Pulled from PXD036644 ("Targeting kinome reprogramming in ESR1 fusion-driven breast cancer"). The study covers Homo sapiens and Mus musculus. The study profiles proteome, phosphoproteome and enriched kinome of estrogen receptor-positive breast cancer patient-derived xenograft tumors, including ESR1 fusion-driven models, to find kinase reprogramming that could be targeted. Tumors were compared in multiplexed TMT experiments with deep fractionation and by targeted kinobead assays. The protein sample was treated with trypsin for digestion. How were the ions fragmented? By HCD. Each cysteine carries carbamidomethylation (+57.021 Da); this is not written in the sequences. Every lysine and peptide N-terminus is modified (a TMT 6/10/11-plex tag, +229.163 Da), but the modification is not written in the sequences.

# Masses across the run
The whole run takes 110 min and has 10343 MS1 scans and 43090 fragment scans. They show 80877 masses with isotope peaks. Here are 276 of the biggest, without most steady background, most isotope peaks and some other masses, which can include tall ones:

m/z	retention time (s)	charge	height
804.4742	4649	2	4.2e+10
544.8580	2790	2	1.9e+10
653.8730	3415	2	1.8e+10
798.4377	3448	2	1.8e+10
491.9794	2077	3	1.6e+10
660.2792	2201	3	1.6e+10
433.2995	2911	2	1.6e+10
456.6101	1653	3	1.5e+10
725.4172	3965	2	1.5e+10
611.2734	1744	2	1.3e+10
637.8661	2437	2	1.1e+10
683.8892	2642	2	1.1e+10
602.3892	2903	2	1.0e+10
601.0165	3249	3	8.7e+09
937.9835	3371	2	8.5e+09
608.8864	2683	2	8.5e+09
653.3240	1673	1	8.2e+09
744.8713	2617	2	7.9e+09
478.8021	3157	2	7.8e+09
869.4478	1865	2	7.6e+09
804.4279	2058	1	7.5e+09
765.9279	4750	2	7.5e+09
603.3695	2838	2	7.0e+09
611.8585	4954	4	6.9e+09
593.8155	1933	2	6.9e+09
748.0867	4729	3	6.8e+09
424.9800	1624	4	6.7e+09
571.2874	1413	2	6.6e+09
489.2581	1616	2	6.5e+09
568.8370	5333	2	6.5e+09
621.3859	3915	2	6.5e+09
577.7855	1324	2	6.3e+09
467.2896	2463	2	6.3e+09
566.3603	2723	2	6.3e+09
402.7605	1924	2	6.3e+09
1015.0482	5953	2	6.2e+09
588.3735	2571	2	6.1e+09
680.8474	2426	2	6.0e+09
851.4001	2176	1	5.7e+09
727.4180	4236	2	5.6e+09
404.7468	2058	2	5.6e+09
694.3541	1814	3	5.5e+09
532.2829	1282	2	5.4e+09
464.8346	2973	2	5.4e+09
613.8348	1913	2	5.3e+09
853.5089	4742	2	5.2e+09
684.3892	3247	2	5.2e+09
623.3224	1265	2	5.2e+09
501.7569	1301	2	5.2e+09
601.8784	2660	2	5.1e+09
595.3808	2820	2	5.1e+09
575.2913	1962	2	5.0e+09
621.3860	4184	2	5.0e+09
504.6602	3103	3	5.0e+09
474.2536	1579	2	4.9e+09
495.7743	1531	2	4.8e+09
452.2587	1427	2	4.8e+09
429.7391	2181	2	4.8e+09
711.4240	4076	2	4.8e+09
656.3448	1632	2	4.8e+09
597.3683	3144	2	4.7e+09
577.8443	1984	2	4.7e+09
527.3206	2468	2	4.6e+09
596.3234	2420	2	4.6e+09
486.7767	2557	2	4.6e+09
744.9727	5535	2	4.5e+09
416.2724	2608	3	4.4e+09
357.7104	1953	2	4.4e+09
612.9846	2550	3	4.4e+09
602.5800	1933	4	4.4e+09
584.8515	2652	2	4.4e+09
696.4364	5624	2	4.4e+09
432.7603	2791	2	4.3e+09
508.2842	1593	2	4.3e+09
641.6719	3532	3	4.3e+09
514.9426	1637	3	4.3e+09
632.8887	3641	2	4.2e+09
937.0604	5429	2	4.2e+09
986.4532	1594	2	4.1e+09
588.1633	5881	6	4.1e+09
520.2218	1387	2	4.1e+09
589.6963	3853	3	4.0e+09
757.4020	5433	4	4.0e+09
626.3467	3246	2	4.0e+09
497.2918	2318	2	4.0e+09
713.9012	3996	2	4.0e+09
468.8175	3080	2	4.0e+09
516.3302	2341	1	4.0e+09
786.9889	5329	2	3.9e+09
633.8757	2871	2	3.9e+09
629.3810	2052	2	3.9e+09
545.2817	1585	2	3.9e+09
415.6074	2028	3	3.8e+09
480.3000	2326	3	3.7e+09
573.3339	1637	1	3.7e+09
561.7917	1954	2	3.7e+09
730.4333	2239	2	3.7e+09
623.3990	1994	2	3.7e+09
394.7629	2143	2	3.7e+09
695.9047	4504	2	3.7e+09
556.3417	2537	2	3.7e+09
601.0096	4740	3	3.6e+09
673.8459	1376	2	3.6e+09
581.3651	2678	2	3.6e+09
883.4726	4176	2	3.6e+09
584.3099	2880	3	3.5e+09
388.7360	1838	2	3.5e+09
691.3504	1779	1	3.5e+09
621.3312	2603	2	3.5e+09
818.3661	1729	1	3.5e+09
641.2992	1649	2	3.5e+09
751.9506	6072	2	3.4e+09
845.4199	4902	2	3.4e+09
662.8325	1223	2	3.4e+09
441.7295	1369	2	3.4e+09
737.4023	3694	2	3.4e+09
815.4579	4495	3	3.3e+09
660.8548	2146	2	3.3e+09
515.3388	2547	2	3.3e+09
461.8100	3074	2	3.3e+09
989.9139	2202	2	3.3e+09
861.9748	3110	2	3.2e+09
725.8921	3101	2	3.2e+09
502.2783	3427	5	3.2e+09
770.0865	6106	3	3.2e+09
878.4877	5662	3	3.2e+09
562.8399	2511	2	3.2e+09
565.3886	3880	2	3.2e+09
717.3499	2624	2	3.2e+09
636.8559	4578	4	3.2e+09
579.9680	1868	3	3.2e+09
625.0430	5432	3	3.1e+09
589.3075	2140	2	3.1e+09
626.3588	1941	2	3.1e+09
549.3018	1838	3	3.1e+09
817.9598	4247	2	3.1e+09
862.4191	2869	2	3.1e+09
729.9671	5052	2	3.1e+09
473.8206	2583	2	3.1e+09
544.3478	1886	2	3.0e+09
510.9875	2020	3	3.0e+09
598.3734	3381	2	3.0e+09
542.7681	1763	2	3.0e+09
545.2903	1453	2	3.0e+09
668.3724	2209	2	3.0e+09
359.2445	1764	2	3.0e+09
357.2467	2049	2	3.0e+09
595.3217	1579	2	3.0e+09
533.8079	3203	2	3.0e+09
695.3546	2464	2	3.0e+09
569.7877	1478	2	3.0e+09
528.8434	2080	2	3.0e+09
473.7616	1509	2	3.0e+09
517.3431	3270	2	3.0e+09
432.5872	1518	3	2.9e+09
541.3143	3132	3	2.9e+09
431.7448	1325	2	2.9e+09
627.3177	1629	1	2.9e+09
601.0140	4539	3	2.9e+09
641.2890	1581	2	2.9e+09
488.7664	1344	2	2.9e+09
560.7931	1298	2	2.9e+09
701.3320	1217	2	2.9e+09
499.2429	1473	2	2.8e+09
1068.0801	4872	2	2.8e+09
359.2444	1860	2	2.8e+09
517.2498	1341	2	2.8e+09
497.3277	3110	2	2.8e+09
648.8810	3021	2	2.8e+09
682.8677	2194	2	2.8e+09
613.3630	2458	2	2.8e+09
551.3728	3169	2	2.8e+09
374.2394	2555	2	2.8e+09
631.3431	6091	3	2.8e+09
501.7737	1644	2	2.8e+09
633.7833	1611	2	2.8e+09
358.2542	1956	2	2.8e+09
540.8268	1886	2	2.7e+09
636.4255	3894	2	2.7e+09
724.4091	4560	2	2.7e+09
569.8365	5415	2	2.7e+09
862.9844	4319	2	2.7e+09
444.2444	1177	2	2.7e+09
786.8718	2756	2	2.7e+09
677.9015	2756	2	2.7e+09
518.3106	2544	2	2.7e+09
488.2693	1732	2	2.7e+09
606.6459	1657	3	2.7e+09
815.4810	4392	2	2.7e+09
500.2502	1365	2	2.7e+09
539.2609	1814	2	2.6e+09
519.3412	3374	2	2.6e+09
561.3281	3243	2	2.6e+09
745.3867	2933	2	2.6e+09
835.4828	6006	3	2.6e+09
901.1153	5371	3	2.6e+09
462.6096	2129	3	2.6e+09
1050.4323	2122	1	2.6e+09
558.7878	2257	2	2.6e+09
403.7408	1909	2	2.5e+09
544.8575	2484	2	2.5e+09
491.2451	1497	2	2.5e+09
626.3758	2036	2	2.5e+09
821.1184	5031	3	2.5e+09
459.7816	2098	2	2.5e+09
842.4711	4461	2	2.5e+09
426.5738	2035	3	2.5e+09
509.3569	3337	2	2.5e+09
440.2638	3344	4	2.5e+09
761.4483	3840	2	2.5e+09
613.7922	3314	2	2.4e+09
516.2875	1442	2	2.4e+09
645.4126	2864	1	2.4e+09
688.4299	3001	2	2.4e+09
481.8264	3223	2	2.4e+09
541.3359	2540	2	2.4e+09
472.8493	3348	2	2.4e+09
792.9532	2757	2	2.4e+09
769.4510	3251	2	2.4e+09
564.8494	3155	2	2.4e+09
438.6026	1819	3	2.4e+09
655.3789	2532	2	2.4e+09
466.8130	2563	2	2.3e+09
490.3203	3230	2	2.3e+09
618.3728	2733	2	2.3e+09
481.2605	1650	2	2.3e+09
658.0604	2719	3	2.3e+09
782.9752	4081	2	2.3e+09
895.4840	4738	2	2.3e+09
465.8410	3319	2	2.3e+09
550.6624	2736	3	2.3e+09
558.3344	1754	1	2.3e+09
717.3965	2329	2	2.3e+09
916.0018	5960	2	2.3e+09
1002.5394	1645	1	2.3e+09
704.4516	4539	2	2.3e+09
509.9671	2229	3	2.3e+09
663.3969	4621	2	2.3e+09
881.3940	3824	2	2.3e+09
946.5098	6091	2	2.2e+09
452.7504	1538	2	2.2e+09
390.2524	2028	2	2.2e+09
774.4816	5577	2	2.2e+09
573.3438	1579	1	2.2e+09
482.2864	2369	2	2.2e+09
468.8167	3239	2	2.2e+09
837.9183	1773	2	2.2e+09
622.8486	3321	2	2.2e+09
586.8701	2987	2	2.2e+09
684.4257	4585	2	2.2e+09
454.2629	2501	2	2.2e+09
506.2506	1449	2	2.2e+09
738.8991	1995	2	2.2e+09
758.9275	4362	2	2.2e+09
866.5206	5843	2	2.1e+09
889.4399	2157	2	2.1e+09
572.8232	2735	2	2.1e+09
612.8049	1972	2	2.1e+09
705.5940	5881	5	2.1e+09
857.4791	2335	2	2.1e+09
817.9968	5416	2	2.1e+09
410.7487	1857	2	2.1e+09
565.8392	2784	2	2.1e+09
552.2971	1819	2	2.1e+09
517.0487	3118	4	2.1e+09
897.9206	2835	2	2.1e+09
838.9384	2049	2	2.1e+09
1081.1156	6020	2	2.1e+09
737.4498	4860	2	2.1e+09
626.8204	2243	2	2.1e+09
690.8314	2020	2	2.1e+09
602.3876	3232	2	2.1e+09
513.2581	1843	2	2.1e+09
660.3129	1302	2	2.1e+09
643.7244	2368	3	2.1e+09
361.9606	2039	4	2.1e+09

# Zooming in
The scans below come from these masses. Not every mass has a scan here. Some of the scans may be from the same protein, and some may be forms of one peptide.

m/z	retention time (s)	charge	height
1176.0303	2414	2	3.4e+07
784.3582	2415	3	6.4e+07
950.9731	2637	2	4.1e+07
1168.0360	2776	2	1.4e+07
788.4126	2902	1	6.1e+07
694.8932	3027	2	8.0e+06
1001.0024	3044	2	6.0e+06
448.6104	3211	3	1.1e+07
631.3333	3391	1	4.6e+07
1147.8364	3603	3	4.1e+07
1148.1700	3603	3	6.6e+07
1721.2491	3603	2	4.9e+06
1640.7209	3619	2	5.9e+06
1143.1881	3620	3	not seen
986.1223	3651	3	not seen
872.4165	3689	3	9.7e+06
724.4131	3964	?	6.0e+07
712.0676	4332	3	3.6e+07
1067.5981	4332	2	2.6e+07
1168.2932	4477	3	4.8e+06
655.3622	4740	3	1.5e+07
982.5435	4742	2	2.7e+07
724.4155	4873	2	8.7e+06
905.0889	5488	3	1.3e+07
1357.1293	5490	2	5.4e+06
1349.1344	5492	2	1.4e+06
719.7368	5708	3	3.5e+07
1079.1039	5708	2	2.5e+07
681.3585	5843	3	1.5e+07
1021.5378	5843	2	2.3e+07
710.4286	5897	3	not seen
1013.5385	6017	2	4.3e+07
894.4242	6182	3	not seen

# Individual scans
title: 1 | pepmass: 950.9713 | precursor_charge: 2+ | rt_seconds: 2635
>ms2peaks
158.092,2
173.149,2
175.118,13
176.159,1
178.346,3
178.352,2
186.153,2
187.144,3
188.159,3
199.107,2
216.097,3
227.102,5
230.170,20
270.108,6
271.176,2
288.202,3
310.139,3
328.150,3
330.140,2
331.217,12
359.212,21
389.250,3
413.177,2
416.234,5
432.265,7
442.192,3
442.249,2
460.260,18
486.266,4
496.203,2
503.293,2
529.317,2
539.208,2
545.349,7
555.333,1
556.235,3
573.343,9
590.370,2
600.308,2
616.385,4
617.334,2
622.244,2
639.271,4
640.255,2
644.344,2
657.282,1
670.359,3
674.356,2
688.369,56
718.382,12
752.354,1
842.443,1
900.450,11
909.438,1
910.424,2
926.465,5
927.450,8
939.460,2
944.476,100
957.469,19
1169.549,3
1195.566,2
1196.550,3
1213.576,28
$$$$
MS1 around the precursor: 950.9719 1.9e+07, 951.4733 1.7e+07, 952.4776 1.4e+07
Ion assignments: y1 (175.12), y2 (288.20), y3 (389.25), y4 (503.29), y5 (617.33), y6 (718.38), y8 (944.48), y11 (1213.58), b1 (359.21), b2 (460.26), b3 (573.34), b4 (688.37), b6 (842.44), b7 (957.47), y1-NH3 (158.09), y2-NH3 (271.18), y4-NH3 (486.27), y5-NH3 (600.31), y8-H2O (926.47), y8-NH3 (927.45), y11-H2O (1195.57), y11-NH3 (1196.55), b2-H2O (442.25), b3-H2O (555.33), b4-H2O (670.36), b7-H2O (939.46), a1 (331.22), a2 (432.27), a3 (545.35), int. PE-CO (199.11), int. TN (216.10), int. PE (227.10), int. DPG (270.11), int. PET-H2O (310.14), int. PET (328.15), int. TNN (330.14), int. PETN (442.19), int. PGDPE (496.20), int. PETNN (556.24), int. PETNNT (657.28), tag ion (230.17)
Rank 1: ETLDPGDPETNNTIR, probability 0.99

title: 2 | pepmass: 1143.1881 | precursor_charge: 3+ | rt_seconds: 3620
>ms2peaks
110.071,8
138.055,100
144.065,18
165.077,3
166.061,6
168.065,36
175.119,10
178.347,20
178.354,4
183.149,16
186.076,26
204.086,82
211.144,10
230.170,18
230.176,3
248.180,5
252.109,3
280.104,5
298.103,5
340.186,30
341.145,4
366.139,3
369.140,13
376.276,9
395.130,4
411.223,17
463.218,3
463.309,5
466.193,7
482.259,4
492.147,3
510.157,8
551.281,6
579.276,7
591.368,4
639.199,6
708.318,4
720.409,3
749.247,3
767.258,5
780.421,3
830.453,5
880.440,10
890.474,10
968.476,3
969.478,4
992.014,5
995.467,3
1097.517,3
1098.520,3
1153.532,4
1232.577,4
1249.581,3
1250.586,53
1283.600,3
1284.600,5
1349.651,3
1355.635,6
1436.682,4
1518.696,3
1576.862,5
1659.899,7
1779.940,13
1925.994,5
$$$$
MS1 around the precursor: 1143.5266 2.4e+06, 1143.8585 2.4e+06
Ion assignments: none made
Rank 1: no reliable match

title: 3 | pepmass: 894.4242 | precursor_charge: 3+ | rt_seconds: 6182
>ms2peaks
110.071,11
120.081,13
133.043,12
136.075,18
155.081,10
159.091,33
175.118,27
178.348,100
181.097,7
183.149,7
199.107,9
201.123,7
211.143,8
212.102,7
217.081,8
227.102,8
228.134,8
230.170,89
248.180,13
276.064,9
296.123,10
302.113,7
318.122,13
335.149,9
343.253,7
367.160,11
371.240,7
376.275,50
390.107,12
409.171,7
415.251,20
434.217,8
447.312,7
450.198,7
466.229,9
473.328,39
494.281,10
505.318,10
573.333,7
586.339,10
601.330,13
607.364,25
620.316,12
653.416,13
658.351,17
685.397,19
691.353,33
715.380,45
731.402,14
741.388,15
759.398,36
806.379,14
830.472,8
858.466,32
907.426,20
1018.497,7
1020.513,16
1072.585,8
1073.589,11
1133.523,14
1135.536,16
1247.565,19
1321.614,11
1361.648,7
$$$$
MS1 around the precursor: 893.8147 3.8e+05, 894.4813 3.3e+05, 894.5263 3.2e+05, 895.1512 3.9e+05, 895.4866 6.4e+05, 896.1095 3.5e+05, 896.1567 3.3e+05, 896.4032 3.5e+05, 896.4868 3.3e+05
Ion assignments: y1 (175.12), y2 (335.15), y3 (434.22), y5 (620.32), y6 (691.35), y7 (806.38), y8 (907.43), y9 (1020.51), y10 (1135.54), y11 (1321.61), b2 (415.25), b3 (601.33), b4 (658.35), b5 (759.40), b6 (858.47), b7 (1018.50), b8 (1133.52), b9 (1247.57), y2-NH3 (318.12), b5-H2O (741.39), a3 (573.33), a5 (731.40), a6 (830.47), int. CDN (390.11), immonium C(cam) (133.04), immonium W (159.09), tag ion (230.17)
Rank 1: GQWGTVCDNLWDLTDASVVCR, probability 0.99

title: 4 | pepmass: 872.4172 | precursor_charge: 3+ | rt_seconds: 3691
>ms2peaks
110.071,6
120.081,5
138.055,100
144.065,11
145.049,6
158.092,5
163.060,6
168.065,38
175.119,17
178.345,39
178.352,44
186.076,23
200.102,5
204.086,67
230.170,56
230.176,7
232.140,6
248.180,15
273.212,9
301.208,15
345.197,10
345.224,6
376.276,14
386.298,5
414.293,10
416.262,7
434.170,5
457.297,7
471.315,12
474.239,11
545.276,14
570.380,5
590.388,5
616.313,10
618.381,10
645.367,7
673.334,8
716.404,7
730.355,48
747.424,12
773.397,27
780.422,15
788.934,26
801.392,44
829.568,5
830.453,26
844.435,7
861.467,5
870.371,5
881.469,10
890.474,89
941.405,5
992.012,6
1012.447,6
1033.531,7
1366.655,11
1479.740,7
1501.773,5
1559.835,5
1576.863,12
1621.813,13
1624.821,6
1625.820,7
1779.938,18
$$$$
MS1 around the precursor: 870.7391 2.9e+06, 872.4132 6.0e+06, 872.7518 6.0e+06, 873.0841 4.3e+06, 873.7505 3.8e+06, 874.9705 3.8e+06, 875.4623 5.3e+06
Ion assignments: y1 (175.12), y2 (232.14), y3 (345.22), y4 (416.26), y6 (645.37), y7 (716.40), y8 (830.45), b1 (301.21), b2 (414.29), b3 (471.32), b4 (618.38), b5 (747.42), b6 (861.47), y1-NH3 (158.09), y10-NH3++ (545.28), b6-NH3 (844.44), a1 (273.21), a2 (386.30), a4 (590.39), HexNAc fragment (138.06), HexNAc fragment (144.07), HexNAc-2H2O (168.07), HexNAc-H2O (186.08), HexNAc (204.09), Y0++ (788.93), Y1++ (890.47), Y2++ (992.01), Y0 (1576.86), Y1 (1779.94), int. QA (200.10), immonium F (120.08), tag ion (230.17)
Rank 1: ALGFENATQALGR with an N-glycan of about 1038 Da, composition not settled, probability 0.90

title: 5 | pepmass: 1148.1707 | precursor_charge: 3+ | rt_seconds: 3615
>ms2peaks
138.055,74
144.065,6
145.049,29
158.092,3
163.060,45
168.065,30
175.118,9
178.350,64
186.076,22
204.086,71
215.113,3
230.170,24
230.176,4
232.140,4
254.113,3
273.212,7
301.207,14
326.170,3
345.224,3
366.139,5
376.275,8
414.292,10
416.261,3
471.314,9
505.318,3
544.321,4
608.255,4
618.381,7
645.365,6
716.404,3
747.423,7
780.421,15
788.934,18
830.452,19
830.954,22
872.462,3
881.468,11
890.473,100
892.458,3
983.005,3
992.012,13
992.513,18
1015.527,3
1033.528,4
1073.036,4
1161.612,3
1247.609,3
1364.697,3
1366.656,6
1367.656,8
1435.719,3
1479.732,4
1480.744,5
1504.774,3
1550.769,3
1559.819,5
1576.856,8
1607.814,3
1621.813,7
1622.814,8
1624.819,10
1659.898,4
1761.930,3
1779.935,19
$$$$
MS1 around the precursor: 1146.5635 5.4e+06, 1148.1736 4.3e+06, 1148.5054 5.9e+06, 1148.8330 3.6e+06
Ion assignments: y1 (175.12), y2 (232.14), y3 (345.22), y4 (416.26), y5 (544.32), y6 (645.37), y7 (716.40), y8 (830.45), b1 (301.21), b2 (414.29), b3 (471.31), b4 (618.38), b5 (747.42), b9 (1161.61), y1-NH3 (158.09), y2-NH3 (215.11), a1 (273.21), HexNAc fragment (138.06), HexNAc fragment (144.07), HexNAc-2H2O (168.07), HexNAc-H2O (186.08), HexNAc (204.09), HexHexNAc (366.14), Y0++ (788.93), Y1++ (890.47), Y2++ (992.01), Y3++ (1073.04), Y0 (1576.86), Y1 (1779.94), tag ion (230.17), Y2++ isotope (992.51)
Rank 1: ALGFEN[+1864.6342]ATQALGR selected as M+1, probability 0.90

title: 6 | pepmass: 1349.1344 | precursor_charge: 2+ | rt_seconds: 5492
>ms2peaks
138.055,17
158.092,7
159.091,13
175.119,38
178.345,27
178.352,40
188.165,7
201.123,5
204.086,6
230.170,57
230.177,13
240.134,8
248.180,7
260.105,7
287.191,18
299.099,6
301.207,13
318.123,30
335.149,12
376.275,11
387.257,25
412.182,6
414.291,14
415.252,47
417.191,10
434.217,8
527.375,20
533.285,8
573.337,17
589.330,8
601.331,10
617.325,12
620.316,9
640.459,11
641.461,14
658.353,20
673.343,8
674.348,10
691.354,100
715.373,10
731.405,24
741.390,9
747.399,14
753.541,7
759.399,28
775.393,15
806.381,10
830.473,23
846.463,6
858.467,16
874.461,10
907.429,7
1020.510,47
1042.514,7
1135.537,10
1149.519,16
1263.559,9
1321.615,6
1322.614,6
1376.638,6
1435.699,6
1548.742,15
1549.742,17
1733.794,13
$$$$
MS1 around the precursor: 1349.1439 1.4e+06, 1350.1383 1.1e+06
Compared with scan 3, this peptide measures about 16.00 Da heavier. Recurring here: scan 3's y3, y5, y6, y7, y8, y9, y10 and y11. Shifted by that mass: scan 3's b3 to 617.33, b4 to 674.35, b5 to 775.39, b6 to 874.46, b8 to 1149.52.
Ion assignments: y1 (175.12), y2 (335.15), y3 (434.22), y4 (533.29), y5 (620.32), y6 (691.35), y7 (806.38), y8 (907.43), y9 (1020.51), y10 (1135.54), y11 (1321.62), y13 (1548.74), b1 (287.19), b2 (415.25), b3 (617.33), b4 (674.35), b5 (775.39), b6 (874.46), b8 (1149.52), b9 (1263.56), b10 (1376.64), y1-NH3 (158.09), y2-NH3 (318.12), y3-NH3 (417.19), y6-H2O (673.34), a2 (387.26), a3 (589.33), a5 (747.40), a6 (846.46), int. TV (201.12), int. VC (260.11), immonium W (159.09), tag ion (230.17), y11 isotope (1322.61), y13 isotope (1549.74)
Rank 1: GQW[+15.9949]GTVCDNLWDLTDASVVCR, probability 0.50

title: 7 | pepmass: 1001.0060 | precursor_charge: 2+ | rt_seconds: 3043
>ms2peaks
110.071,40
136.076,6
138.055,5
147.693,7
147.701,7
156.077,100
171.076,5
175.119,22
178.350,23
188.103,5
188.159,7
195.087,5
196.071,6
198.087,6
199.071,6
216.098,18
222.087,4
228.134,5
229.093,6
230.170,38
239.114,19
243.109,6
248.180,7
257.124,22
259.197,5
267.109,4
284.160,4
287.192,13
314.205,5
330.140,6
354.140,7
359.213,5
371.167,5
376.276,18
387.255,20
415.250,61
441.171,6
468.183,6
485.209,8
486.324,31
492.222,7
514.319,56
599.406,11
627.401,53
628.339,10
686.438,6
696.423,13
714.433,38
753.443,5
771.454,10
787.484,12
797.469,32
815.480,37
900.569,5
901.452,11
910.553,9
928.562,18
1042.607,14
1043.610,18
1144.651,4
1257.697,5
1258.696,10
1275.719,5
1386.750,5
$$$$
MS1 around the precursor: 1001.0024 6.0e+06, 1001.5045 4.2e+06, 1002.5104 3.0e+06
Ion assignments: y1 (156.08), y2 (257.12), y3 (371.17), y4 (485.21), b1 (287.19), b2 (415.25), b3 (514.32), b4 (627.40), b5 (714.43), b6 (815.48), b7 (928.56), b8 (1042.61), b10 (1257.70), y2-H2O (239.11), y3-NH3 (354.14), y4-NH3 (468.18), b5-H2O (696.42), b6-H2O (797.47), b7-H2O (910.55), a1 (259.20), a2 (387.26), a3 (486.32), a4 (599.41), a5 (686.44), a6 (787.48), a7 (900.57), int. NT-CO (188.10), int. NT-H2O (198.09), int. NT (216.10), int. QV (228.13), int. NN (229.09), int. NQ (243.11), int. NTN (330.14), immonium H (110.07), tag ion (230.17)
Rank 1: GQVLSTINTNQMNNTH, probability 0.99

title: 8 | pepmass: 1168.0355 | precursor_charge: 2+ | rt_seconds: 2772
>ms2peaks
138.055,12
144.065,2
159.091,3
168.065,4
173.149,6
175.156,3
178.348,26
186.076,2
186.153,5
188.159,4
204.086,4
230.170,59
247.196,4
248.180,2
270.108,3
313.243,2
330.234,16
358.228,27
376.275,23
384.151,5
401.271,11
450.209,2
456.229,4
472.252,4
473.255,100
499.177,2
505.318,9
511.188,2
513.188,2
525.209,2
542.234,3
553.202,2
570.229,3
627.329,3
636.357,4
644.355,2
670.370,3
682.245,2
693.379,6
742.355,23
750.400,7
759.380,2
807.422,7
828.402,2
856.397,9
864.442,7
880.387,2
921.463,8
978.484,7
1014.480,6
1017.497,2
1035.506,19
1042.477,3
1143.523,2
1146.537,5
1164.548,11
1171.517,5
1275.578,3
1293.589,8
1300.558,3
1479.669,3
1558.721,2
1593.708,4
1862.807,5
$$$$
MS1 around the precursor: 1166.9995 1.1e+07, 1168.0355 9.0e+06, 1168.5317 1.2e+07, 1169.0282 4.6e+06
Ion assignments: y1 (376.28), y2 (505.32), y3 (636.36), y4 (693.38), y5 (750.40), y6 (807.42), y7 (864.44), y8 (921.46), y9 (978.48), y10 (1035.51), y11 (1164.55), y12 (1293.59), y13 (1479.67), y14 (1593.71), y17 (1862.81), b1 (358.23), b2 (473.26), b4 (627.33), b5 (742.36), b6 (856.40), b7 (1042.48), b8 (1171.52), b9 (1300.56), y10-H2O (1017.50), y11-H2O (1146.54), y12-H2O (1275.58), b2-NH3 (456.23), a1 (330.23), a6 (828.40), a7 (1014.48), a8 (1143.52), int. DPG (270.11), int. PGDN (384.15), int. PGDNW (570.23), immonium W (159.09), tag ion (230.17)
Rank 1: QDPGDNWEEGGGGGGGMEK, probability 0.99

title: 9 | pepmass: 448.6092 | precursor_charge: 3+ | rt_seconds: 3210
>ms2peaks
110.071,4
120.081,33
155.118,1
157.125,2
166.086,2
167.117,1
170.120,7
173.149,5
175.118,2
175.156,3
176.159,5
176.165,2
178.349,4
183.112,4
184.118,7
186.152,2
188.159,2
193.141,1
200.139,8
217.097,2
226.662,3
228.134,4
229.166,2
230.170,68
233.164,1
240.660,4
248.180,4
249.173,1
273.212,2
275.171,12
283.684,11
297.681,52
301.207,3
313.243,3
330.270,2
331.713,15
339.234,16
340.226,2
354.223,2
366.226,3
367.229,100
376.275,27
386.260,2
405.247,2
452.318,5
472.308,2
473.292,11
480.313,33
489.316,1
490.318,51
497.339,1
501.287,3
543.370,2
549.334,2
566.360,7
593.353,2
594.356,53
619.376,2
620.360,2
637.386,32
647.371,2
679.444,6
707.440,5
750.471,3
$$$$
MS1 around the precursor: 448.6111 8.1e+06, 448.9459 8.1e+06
Ion assignments: y1 (376.28), y2 (490.32), y3 (637.39), y4 (750.47), b1 (367.23), b1++ (184.12), b2 (480.31), b2++ (240.66), b3 (594.36), b3++ (297.68), b4 (707.44), b4++ (354.22), y2-H2O (472.31), y2-NH3 (473.29), y3-H2O (619.38), y3-NH3 (620.36), a1 (339.23), a2 (452.32), a3 (566.36), a4 (679.44), int. IN-CO (200.14), int. IN (228.13), immonium H (110.07), immonium F (120.08), tag ion (230.17)
Rank 1: HINIFNK, probability 0.99

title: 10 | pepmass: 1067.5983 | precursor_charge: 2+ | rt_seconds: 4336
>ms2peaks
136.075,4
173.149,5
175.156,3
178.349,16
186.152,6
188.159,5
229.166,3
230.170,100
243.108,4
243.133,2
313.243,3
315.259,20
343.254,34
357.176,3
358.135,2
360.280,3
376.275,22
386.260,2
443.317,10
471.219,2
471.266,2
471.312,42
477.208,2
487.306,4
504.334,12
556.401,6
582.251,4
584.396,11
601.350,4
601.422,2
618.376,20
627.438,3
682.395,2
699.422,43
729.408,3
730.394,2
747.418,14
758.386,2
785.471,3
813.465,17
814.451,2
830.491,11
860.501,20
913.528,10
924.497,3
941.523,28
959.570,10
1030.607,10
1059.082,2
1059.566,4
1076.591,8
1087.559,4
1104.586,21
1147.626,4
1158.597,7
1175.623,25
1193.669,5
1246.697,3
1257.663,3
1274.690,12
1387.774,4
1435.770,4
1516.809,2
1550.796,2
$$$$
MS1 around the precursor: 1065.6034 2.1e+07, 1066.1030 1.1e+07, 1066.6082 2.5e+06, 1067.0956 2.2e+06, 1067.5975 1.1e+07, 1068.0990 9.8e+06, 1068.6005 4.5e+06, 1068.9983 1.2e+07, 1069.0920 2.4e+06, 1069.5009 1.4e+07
Ion assignments: y1 (376.28), y2 (504.33), y3 (618.38), y4 (747.42), y5 (860.50), y6 (959.57), y7 (1030.61), y8 (1193.67), y10 (1435.77), y11 (1550.80), b1 (343.25), b2 (471.31), b3 (584.40), b4 (699.42), b5 (813.47), b6 (941.52), b7 (1104.59), b8 (1175.62), b9 (1274.69), b10 (1387.77), b11 (1516.81), y2-NH3 (487.31), y3-NH3 (601.35), y4-H2O (729.41), y4-NH3 (730.39), b4-NH3 (682.40), b6-NH3 (924.50), b7-NH3 (1087.56), b8-NH3 (1158.60), b9-NH3 (1257.66), a1 (315.26), a2 (443.32), a3 (556.40), a5 (785.47), a6 (913.53), a7 (1076.59), a8 (1147.63), a9 (1246.70), prec-NH3++ (1059.08), int. NQ (243.11), int. LE (243.13), int. QLD (357.18), int. DNQ (358.14), int. QLDN (471.22), int. NQYA (477.21), immonium Y (136.08), tag ion (230.17)
Rank 1: LQLDNQYAVLENQK, probability 0.99

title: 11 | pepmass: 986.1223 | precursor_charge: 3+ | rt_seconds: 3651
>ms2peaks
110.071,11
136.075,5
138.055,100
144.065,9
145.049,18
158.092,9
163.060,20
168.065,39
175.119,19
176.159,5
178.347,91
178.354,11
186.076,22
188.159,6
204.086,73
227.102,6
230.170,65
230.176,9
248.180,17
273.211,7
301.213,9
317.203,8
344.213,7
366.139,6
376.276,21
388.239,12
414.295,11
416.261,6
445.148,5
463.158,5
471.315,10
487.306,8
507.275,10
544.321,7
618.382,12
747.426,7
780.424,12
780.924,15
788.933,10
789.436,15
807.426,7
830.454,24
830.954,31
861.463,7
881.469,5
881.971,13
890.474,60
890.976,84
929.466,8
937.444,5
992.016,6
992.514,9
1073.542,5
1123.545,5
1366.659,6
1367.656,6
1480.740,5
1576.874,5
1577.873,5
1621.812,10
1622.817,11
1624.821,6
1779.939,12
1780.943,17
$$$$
Ion assignments: y1 (175.12), y4 (416.26), y5 (544.32), y8 (830.45), b1 (301.21), b2 (414.30), b3 (471.32), b4 (618.38), b5 (747.43), b6 (861.46), y1-NH3 (158.09), a1 (273.21), HexNAc fragment (138.06), HexNAc fragment (144.07), HexNAc-2H2O (168.07), HexNAc-H2O (186.08), HexNAc (204.09), HexHexNAc (366.14), Y0++ (788.93), Y1++ (890.47), Y2++ (992.02), Y0 (1576.87), Y1 (1779.94), tag ion (230.17), Y0++ isotope (789.44), Y1++ isotope (890.98), Y2++ isotope (992.51), Y0 isotope (1577.87), Y1 isotope (1780.94)
Rank 1: ALGFEN[+1378.4757]ATQALGR selected as M+1, probability 0.90

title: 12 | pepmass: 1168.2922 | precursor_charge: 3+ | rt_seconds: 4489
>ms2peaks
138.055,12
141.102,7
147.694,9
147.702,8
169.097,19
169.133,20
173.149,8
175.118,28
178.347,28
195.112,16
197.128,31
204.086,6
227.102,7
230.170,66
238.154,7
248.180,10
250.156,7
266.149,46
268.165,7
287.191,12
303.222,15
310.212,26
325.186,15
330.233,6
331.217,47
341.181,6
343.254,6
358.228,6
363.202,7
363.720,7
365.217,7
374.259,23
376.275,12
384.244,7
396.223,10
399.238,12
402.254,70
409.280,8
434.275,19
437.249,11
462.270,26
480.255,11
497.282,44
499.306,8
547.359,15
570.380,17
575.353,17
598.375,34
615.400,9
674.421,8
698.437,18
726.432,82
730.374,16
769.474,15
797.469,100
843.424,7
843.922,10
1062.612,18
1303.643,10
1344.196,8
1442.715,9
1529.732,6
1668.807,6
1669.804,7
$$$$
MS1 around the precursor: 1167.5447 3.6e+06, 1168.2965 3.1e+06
Ion assignments: y1 (175.12), y5 (497.28), b1 (331.22), b2 (402.25), b3 (499.31), b4 (598.38), b5 (726.43), b6 (797.47), b9 (1062.61), y5-NH3 (480.26), b2-H2O (384.24), a1 (303.22), a2 (374.26), a4 (570.38), a5 (698.44), a6 (769.47), int. AP-CO (141.10), int. AP (169.10), int. PV-CO (169.13), int. PP (195.11), int. PV (197.13), int. PE (227.10), int. APP (266.15), int. APV (268.17), int. PVI (310.21), int. PVQ (325.19), int. PPAP (363.20), int. PAPV (365.22), int. APVQ (396.22), int. PVIV (409.28), int. PPAPV (462.27), int. PPAPVI (575.35), tag ion (230.17)
Rank 1: TAPVQAPPAPVIVTETPEPAM[+15.9949]TSGVYRPPGAR, probability 0.45 / TAPVQAPPAP[+15.9949]VIVTETPEPAMTSGVYRPPGAR, probability 0.40

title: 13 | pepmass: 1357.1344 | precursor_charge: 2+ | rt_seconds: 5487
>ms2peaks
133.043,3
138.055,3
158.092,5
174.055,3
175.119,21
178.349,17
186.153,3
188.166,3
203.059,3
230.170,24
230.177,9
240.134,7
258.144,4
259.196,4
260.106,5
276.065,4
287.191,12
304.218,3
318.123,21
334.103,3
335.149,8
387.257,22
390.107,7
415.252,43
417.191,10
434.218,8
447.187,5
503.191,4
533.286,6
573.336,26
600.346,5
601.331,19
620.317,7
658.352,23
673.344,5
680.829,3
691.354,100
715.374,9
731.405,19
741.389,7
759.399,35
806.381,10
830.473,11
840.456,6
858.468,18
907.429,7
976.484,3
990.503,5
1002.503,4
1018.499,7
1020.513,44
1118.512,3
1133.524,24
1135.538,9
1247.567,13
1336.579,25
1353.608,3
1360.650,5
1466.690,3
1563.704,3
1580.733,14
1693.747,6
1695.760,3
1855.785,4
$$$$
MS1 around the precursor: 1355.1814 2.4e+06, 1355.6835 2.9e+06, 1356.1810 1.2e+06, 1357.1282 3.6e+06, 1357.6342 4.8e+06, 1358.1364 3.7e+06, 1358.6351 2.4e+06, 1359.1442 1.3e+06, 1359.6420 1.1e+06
Compared with scan 3, this peptide measures about 32.00 Da heavier. Recurring here: scan 3's y2, y3, y5, y6, y7, y8, y9 and y10. Moved by the same mass: that scan's y11 to 1353.61.
Ion assignments: y1 (175.12), y2 (335.15), y3 (434.22), y4 (533.29), y5 (620.32), y6 (691.35), y7 (806.38), y8 (907.43), y9 (1020.51), y10 (1135.54), y11 (1353.61), y12 (1466.69), y13 (1580.73), y14 (1695.76), y15 (1855.79), b1 (287.19), b2 (415.25), b3 (601.33), b4 (658.35), b5 (759.40), b6 (858.47), b7 (1018.50), b8 (1133.52), b9 (1247.57), b10 (1360.65), b12 (1693.75), y1-NH3 (158.09), y2-NH3 (318.12), y3-NH3 (417.19), y6-H2O (673.34), y9-H2O (1002.50), y10-NH3 (1118.51), y11-NH3 (1336.58), y13-NH3 (1563.70), b5-H2O (741.39), b6-H2O (840.46), a1 (259.20), a2 (387.26), a3 (573.34), a5 (731.41), a6 (830.47), a7 (990.50), int. GTV-H2O (240.13), int. GTV (258.14), int. VC (260.11), int. CD (276.07), int. W[+31.9898]D (334.10), int. CDN (390.11), int. LW[+31.9898]D (447.19), int. CDNL (503.19), immonium C(cam) (133.04), tag ion (230.17)
Rank 1: GQWGTVCDNLW[+31.9898]DLTDASVVCR, probability 0.90

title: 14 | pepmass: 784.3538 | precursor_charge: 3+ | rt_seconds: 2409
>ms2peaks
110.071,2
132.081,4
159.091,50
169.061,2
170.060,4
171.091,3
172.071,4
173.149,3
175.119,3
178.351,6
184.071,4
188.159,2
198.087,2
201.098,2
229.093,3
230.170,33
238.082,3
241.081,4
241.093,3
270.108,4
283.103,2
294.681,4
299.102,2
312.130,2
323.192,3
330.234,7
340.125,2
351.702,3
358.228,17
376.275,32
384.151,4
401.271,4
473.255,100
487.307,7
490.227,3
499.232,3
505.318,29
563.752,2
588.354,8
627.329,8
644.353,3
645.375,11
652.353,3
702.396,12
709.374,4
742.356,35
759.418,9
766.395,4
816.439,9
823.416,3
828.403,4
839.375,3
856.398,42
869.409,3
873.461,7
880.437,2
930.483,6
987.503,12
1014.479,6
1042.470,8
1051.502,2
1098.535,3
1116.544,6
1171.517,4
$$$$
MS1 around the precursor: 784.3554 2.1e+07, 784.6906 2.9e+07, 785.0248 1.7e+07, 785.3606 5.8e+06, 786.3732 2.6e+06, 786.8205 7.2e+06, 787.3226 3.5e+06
Relative to scan 8, this peptide measures about 15.98 Da heavier. The peaks in common include that scan's b2, b4, b5, b6, b7, b8, y1 and y2. Moved by the same mass: that scan's y3 to 652.35, y4 to 709.37, y5 to 766.40, y6 to 823.42, y7 to 880.44.
Ion assignments: y1 (376.28), y2 (505.32), y3 (652.35), y4 (709.37), y5 (766.40), y6 (823.42), y7 (880.44), y10 (1051.50), b1 (358.23), b2 (473.26), b4 (627.33), b5 (742.36), b6 (856.40), b7 (1042.47), b8 (1171.52), y2-H2O (487.31), y3-CH4SO (588.35), y4-CH4SO (645.38), y5-CH4SO (702.40), y6-CH4SO (759.42), y7-CH4SO (816.44), y8-CH4SO (873.46), y9-CH4SO (930.48), y10-CH4SO (987.50), y11-CH4SO (1116.54), b6-NH3 (839.38), a1 (330.23), a6 (828.40), a7 (1014.48), int. GGG (172.07), int. GGGG (229.09), int. DPG (270.11), int. PGDN (384.15), immonium W (159.09), tag ion (230.17)
Rank 1: QDPGDNWEEGGGGGGGM[+15.9949]EK, probability 0.99

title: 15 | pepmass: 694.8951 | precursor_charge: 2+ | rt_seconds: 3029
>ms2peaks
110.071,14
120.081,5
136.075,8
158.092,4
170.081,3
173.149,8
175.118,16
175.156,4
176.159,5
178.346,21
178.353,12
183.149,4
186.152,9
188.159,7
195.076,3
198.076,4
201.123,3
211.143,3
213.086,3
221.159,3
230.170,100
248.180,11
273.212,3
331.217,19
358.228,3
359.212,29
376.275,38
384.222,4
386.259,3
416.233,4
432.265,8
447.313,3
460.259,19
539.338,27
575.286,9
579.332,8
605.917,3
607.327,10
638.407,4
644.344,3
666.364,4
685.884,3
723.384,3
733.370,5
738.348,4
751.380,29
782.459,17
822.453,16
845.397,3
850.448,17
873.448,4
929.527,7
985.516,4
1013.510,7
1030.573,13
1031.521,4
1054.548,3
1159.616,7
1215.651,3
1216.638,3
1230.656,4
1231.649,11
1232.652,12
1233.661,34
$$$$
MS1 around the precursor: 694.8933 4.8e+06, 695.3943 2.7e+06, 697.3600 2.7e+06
Ion assignments: none made
Rank 1: none found

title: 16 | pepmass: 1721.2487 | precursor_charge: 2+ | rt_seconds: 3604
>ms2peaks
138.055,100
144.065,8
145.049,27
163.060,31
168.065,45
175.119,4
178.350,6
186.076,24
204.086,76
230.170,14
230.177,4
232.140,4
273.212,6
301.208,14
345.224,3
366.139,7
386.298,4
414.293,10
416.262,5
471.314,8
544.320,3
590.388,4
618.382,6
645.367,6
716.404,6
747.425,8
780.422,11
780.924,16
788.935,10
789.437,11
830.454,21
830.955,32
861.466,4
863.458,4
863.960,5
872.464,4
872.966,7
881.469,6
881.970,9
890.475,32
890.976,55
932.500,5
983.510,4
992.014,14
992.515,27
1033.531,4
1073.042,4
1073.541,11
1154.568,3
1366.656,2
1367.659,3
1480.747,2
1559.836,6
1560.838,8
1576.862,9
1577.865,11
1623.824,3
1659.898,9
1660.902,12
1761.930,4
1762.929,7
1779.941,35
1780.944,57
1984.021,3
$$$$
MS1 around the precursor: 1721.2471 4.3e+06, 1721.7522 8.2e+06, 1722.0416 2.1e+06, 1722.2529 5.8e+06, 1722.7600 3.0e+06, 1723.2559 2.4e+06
Ion assignments: y1 (175.12), y2 (232.14), y3 (345.22), y4 (416.26), y5 (544.32), y6 (645.37), y7 (716.40), y8 (830.45), b1 (301.21), b2 (414.29), b3 (471.31), b4 (618.38), b5 (747.43), b6 (861.47), b7 (932.50), a1 (273.21), a2 (386.30), a4 (590.39), HexNAc fragment (138.06), HexNAc fragment (144.07), HexNAc-2H2O (168.07), HexNAc-H2O (186.08), HexNAc (204.09), HexHexNAc (366.14), Y0++ (788.94), Y1++ (890.48), Y2++ (992.01), Y3++ (1073.04), Y0 (1576.86), Y1 (1779.94), tag ion (230.17), Y0++ isotope (789.44), Y1++ isotope (890.98), Y2++ isotope (992.52), Y3++ isotope (1073.54), Y0 isotope (1577.87), Y1 isotope (1780.94)
Rank 1: ALGFEN[+1864.6342]ATQALGR, probability 0.90

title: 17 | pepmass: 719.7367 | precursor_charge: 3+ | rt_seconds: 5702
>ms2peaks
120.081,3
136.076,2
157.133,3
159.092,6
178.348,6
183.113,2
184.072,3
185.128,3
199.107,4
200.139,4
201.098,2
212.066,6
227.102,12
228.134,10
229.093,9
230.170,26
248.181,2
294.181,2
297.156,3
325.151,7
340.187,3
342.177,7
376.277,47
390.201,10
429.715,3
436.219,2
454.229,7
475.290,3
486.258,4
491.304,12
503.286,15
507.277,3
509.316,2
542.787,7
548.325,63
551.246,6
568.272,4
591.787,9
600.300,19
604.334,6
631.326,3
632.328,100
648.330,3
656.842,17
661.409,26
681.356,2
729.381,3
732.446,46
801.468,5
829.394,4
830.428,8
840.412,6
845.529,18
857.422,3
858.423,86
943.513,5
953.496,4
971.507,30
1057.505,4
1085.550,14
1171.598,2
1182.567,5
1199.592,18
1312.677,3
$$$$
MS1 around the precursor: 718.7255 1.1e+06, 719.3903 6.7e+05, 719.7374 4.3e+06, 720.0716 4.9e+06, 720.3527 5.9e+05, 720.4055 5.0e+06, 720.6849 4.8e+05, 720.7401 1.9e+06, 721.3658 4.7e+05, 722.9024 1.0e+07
Ion assignments: y1 (376.28), y2 (491.30), y3 (548.33), y4 (661.41), y5 (732.45), y6 (845.53), b1 (390.20), b2 (503.29), b3 (632.33), b4 (729.38), b5 (858.42), b6 (971.51), b7 (1085.55), b8 (1199.59), b9 (1312.68), b5-H2O (840.41), b6-H2O (953.50), b8-NH3 (1182.57), a2 (475.29), a3 (604.33), a5 (830.43), a6 (943.51), a8 (1171.60), int. IA-CO (157.13), int. IA (185.13), int. EP-CO (199.11), int. LN-CO (200.14), int. NN-CO (201.10), int. EP (227.10), int. LN (228.13), int. NN (229.09), int. IEP (340.19), int. LNN (342.18), int. PELN (454.23), int. PELNN (568.27), int. PELNNL (681.36), tag ion (230.17)
Rank 1: CIEPELNNLIALGDK, probability 0.99

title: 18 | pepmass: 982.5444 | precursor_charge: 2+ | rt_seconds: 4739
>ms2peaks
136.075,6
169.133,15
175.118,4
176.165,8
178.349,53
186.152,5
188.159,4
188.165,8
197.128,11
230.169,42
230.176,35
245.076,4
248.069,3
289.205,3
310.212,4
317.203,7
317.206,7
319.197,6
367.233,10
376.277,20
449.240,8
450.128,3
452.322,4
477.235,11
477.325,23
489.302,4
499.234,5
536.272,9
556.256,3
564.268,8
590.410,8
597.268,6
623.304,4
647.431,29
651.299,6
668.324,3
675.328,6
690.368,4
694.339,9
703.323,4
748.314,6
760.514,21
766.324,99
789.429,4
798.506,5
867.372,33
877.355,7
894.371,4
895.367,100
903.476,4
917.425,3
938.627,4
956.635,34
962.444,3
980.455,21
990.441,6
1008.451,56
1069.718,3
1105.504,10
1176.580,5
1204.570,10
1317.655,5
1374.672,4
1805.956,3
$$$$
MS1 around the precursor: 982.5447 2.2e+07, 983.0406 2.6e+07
Ion assignments: y1 (376.28), y2 (477.33), y3 (590.41), y4 (647.43), y5 (760.51), y7 (956.64), y8 (1069.72), b1 (317.20), b2 (477.24), b3 (564.27), b4 (651.30), b5 (766.32), b6 (895.37), b7 (1008.45), b8 (1105.50), b9 (1204.57), b10 (1317.66), b11 (1374.67), y7-H2O (938.63), b5-H2O (748.31), b6-H2O (877.36), b7-H2O (990.44), a1 (289.21), a2 (449.24), a3 (536.27), a4 (623.30), a6 (867.37), a7 (980.46), a9 (1176.58), int. PV-CO (169.13), int. PV (197.13), int. DE (245.08), int. CS (248.07), int. LPV (310.21), int. PVLG (367.23), int. CSSD (450.13), tag ion (230.17)
Rank 1: SCSSDELPVLGLTK, probability 0.99

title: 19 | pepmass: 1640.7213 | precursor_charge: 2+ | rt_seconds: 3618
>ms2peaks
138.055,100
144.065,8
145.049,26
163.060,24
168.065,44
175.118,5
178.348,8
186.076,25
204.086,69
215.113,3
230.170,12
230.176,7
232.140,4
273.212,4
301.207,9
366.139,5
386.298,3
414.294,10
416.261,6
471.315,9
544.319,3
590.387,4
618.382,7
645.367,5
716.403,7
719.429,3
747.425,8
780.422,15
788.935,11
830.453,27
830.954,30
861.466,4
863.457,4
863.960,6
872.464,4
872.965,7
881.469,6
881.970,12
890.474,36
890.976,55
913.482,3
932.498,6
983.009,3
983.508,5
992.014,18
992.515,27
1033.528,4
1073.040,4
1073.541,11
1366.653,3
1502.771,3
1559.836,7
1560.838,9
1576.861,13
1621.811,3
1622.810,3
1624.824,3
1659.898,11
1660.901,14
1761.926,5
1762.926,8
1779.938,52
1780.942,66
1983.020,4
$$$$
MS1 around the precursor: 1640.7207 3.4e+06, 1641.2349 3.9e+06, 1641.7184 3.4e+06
Ion assignments: y1 (175.12), y2 (232.14), y4 (416.26), y5 (544.32), y6 (645.37), y7 (716.40), y8 (830.45), b1 (301.21), b2 (414.29), b3 (471.32), b4 (618.38), b5 (747.43), b6 (861.47), b7 (932.50), y2-NH3 (215.11), a1 (273.21), a2 (386.30), a4 (590.39), a5 (719.43), HexNAc fragment (138.06), HexNAc fragment (144.07), HexNAc-2H2O (168.07), HexNAc-H2O (186.08), HexNAc (204.09), HexHexNAc (366.14), Y0++ (788.94), Y1++ (890.47), Y2++ (992.01), Y3++ (1073.04), Y0 (1576.86), Y1 (1779.94), Y2 (1983.02), tag ion (230.17), Y1++ isotope (890.98), Y2++ isotope (992.52), Y3++ isotope (1073.54), Y1 isotope (1780.94)
Rank 1: ALGFEN[+1702.5813]ATQALGR selected as M+1, probability 0.90

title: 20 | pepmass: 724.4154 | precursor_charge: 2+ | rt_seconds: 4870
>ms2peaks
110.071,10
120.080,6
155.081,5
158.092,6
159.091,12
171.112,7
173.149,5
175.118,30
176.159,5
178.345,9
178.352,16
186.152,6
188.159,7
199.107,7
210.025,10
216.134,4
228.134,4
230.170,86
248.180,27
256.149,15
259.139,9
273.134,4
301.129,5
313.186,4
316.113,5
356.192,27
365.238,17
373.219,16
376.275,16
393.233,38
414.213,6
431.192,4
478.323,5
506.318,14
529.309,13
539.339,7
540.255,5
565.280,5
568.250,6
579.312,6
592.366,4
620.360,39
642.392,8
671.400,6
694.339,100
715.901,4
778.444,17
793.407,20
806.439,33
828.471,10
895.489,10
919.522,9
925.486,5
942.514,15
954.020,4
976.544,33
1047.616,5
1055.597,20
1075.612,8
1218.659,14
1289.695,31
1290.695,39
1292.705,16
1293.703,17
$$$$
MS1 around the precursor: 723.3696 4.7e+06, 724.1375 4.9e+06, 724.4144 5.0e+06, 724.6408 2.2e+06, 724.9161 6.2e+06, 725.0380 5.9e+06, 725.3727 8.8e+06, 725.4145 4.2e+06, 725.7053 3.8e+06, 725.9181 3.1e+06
Ion assignments: y1 (175.12), y3 (373.22), y5 (529.31), y6 (642.39), y7 (828.47), y8 (942.51), y9 (1055.60), b1 (393.23), b2 (506.32), b3 (620.36), b4 (806.44), b5 (919.52), b6 (976.54), b7 (1075.61), y1-NH3 (158.09), y2-NH3 (259.14), y3-NH3 (356.19), y6-NH3++ (313.19), y8-NH3 (925.49), a1 (365.24), a2 (478.32), a3 (592.37), a4 (778.44), a7 (1047.62), prec-NH3++ (715.90), int. IG (171.11), int. PT (199.11), int. LN (228.13), int. NW-CO (273.13), int. NW (301.13), int. LNW (414.21), immonium W (159.09), tag ion (230.17)
Rank 1: YLNWIGVPTR, probability 0.99

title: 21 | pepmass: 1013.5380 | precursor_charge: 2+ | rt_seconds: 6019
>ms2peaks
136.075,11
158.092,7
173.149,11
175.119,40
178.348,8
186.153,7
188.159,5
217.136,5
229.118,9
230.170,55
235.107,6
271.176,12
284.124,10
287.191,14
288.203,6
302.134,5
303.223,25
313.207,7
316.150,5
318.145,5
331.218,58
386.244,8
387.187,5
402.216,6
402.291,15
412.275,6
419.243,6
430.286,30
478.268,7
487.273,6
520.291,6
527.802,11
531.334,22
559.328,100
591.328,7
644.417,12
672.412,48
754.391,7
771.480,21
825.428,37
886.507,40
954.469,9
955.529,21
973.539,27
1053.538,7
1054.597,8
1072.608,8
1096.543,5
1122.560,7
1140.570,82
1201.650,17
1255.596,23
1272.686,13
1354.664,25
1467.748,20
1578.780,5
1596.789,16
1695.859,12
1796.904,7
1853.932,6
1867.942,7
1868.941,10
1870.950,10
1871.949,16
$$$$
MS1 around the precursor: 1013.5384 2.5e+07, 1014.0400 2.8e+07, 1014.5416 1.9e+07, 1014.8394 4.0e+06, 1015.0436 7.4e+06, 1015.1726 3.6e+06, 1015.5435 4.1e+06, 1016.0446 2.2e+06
Ion assignments: y1 (175.12), y2 (288.20), y3 (419.24), y4 (520.29), y5 (591.33), y6 (754.39), y7 (825.43), y8 (954.47), y9 (1053.54), y10 (1140.57), y11 (1255.60), y12 (1354.66), y13 (1467.75), y14 (1596.79), y15 (1695.86), b1 (331.22), b2 (430.29), b3 (559.33), b4 (672.41), b5 (771.48), b6 (886.51), b7 (973.54), b8 (1072.61), b9 (1201.65), b10 (1272.69), y1-NH3 (158.09), y2-NH3 (271.18), y3-NH3 (402.22), y10-H2O (1122.56), y14-H2O (1578.78), b2-H2O (412.28), b7-H2O (955.53), b8-H2O (1054.60), a1 (303.22), a2 (402.29), a3 (531.33), a4 (644.42), int. VE (229.12), int. AY (235.11), int. VDS-H2O (284.12), int. VDS (302.13), int. SVE (316.15), int. SVEA (387.19), immonium Y (136.08), tag ion (230.17)
Rank 1: TVEIVDSVEAYATMLR, probability 0.99

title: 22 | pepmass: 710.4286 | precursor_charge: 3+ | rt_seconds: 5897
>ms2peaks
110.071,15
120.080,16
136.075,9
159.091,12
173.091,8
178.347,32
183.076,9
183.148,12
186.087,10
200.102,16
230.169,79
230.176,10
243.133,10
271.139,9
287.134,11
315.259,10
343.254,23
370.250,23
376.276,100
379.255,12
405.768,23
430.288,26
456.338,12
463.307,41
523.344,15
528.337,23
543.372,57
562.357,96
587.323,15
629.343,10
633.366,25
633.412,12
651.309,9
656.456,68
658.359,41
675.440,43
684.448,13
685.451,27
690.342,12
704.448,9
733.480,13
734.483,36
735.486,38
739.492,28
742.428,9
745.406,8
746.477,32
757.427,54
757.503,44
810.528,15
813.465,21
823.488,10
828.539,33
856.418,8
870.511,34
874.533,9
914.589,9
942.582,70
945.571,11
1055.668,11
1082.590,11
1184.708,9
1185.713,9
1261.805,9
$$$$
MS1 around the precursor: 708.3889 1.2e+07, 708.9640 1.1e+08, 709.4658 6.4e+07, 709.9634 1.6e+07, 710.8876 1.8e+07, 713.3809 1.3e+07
Ion assignments: y1 (376.28), y2 (562.36), y3 (675.44), y4 (746.48), y5 (874.53), y6 (945.57), b2 (430.29), b3 (543.37), b4 (656.46), b5 (757.50), b6 (828.54), b7 (942.58), b8 (1055.67), b9 (1184.71), b5-H2O (739.49), b6-H2O (810.53), a7 (914.59), int. TA (173.09), int. AN (186.09), int. AQ (200.10), int. LE (243.13), int. AQA (271.14), int. TAN (287.13), immonium W (159.09), tag ion (230.17), b9 isotope (1185.71)
Rank 1: TVILTANLEAQALWK, probability 0.99

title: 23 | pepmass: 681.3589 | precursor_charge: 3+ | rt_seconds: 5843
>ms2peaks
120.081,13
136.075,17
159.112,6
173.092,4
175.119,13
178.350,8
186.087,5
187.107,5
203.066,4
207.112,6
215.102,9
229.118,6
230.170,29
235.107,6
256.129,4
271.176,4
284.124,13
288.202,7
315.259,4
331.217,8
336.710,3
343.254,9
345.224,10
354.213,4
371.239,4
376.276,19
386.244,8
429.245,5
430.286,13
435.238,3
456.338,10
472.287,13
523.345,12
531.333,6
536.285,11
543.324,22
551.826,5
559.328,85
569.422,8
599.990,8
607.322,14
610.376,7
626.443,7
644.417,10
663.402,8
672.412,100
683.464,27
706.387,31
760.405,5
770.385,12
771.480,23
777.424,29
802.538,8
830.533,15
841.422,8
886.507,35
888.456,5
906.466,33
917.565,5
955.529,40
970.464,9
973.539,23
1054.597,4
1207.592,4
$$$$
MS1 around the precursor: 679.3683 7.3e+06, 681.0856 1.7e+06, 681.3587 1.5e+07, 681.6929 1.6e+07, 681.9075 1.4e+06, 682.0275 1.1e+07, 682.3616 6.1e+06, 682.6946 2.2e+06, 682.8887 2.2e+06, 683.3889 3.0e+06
Relative to scan 21, the neutral mass is about 15.99 Da heavier. Shared peaks include that scan's b2, b3, b4, b5, b6, b7, y1 and y2. Moved by the same mass: scan 21's y3 to 435.24, y4 to 536.29, y5 to 607.32, y6 to 770.39, y7 to 841.42.
Ion assignments: y1 (175.12), y2 (288.20), y3 (435.24), y4 (536.29), y5 (607.32), y6 (770.39), y7 (841.42), y8 (970.46), b1 (331.22), b2 (430.29), b3 (559.33), b4 (672.41), b5 (771.48), b6 (886.51), b7 (973.54), y2-NH3 (271.18), y3-CH4SO (371.24), y4-CH4SO (472.29), y5-CH4SO (543.32), y6-CH4SO (706.39), y7-CH4SO (777.42), y8-CH4SO (906.47), y11-CH4SO (1207.59), b7-H2O (955.53), b8-H2O (1054.60), a3 (531.33), a4 (644.42), int. SV-CO (159.11), int. AT (173.09), int. SV (187.11), int. DS (203.07), int. AY-CO (207.11), int. VD (215.10), int. VE (229.12), int. AY (235.11), immonium Y (136.08), tag ion (230.17)
Rank 1: TVEIVDSVEAYATM[+15.9949]LR, probability 0.99

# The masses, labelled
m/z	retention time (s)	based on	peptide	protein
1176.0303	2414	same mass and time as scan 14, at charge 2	QDPGDNWEEGGGGGGGM[+15.9949]EK	CDV3
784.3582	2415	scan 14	QDPGDNWEEGGGGGGGM[+15.9949]EK	CDV3
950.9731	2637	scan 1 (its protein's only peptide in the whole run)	ETLDPGDPETNNTIR	PRPF39 (rests on one peptide)
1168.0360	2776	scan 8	QDPGDNWEEGGGGGGGMEK	CDV3
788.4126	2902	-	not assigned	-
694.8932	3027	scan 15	not assigned	-
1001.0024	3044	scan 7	GQVLSTINTNQMNNTH	TBL2
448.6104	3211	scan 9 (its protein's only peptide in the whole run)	HINIFNK	SENP7 (rests on one peptide)
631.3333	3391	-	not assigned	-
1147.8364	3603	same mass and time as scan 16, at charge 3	ALGFEN[+1864.6342]ATQALGR	LGALS3BP
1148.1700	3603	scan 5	ALGFEN[+1864.6342]ATQALGR selected as M+1	LGALS3BP
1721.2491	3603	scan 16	ALGFEN[+1864.6342]ATQALGR	LGALS3BP
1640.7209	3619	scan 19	ALGFEN[+1702.5813]ATQALGR selected as M+1	LGALS3BP
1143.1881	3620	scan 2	not assigned	-
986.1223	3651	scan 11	ALGFEN[+1378.4757]ATQALGR selected as M+1	LGALS3BP
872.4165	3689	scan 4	ALGFENATQALGR plus an N-glycan near 1038 Da; its composition is open	LGALS3BP
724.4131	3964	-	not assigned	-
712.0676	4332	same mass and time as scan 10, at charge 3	LQLDNQYAVLENQK	CDV3
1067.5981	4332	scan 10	LQLDNQYAVLENQK	CDV3
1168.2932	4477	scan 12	TAPVQAPPAPVIVTETPEPAM[+15.9949]TSGVYRPPGAR (site uncertain)	CDV3
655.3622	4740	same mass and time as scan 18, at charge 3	SCSSDELPVLGLTK	LGALS3BP
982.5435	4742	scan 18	SCSSDELPVLGLTK	LGALS3BP
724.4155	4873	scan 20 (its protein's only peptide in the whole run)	YLNWIGVPTR	PFKFB4 (rests on one peptide)
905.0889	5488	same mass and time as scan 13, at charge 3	GQWGTVCDNLW[+31.9898]DLTDASVVCR	LGALS3BP
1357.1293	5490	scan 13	GQWGTVCDNLW[+31.9898]DLTDASVVCR	LGALS3BP
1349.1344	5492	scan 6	GQW[+15.9949]GTVCDNLWDLTDASVVCR (uncertain)	LGALS3BP, if the peptide is right
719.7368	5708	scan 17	CIEPELNNLIALGDK	EXOC1
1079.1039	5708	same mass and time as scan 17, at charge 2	CIEPELNNLIALGDK	EXOC1
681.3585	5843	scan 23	TVEIVDSVEAYATM[+15.9949]LR	PGM1
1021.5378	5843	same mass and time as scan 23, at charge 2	TVEIVDSVEAYATM[+15.9949]LR	PGM1
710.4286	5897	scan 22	TVILTANLEAQALWK	LGALS3BP
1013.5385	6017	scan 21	TVEIVDSVEAYATMLR	PGM1
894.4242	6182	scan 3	GQWGTVCDNLWDLTDASVVCR	LGALS3BP

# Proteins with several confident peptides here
- Scans 3, 4, 5, 11, 13, 16, 18, 19 and 22: 4 peptides of Galectin-3-binding protein (LGALS3BP, Q08380, Homo sapiens). These scans cover residues 43-76, 173-187 and 495-508 of its 585 residues. Scan 6 may belong here too.
- Scans 8, 10, 12 and 14: 3 peptides of Protein CDV3 homolog (CDV3, Q9UKY7, Homo sapiens). These scans cover residues 118-136, 144-175 and 238-251 of its 258 residues.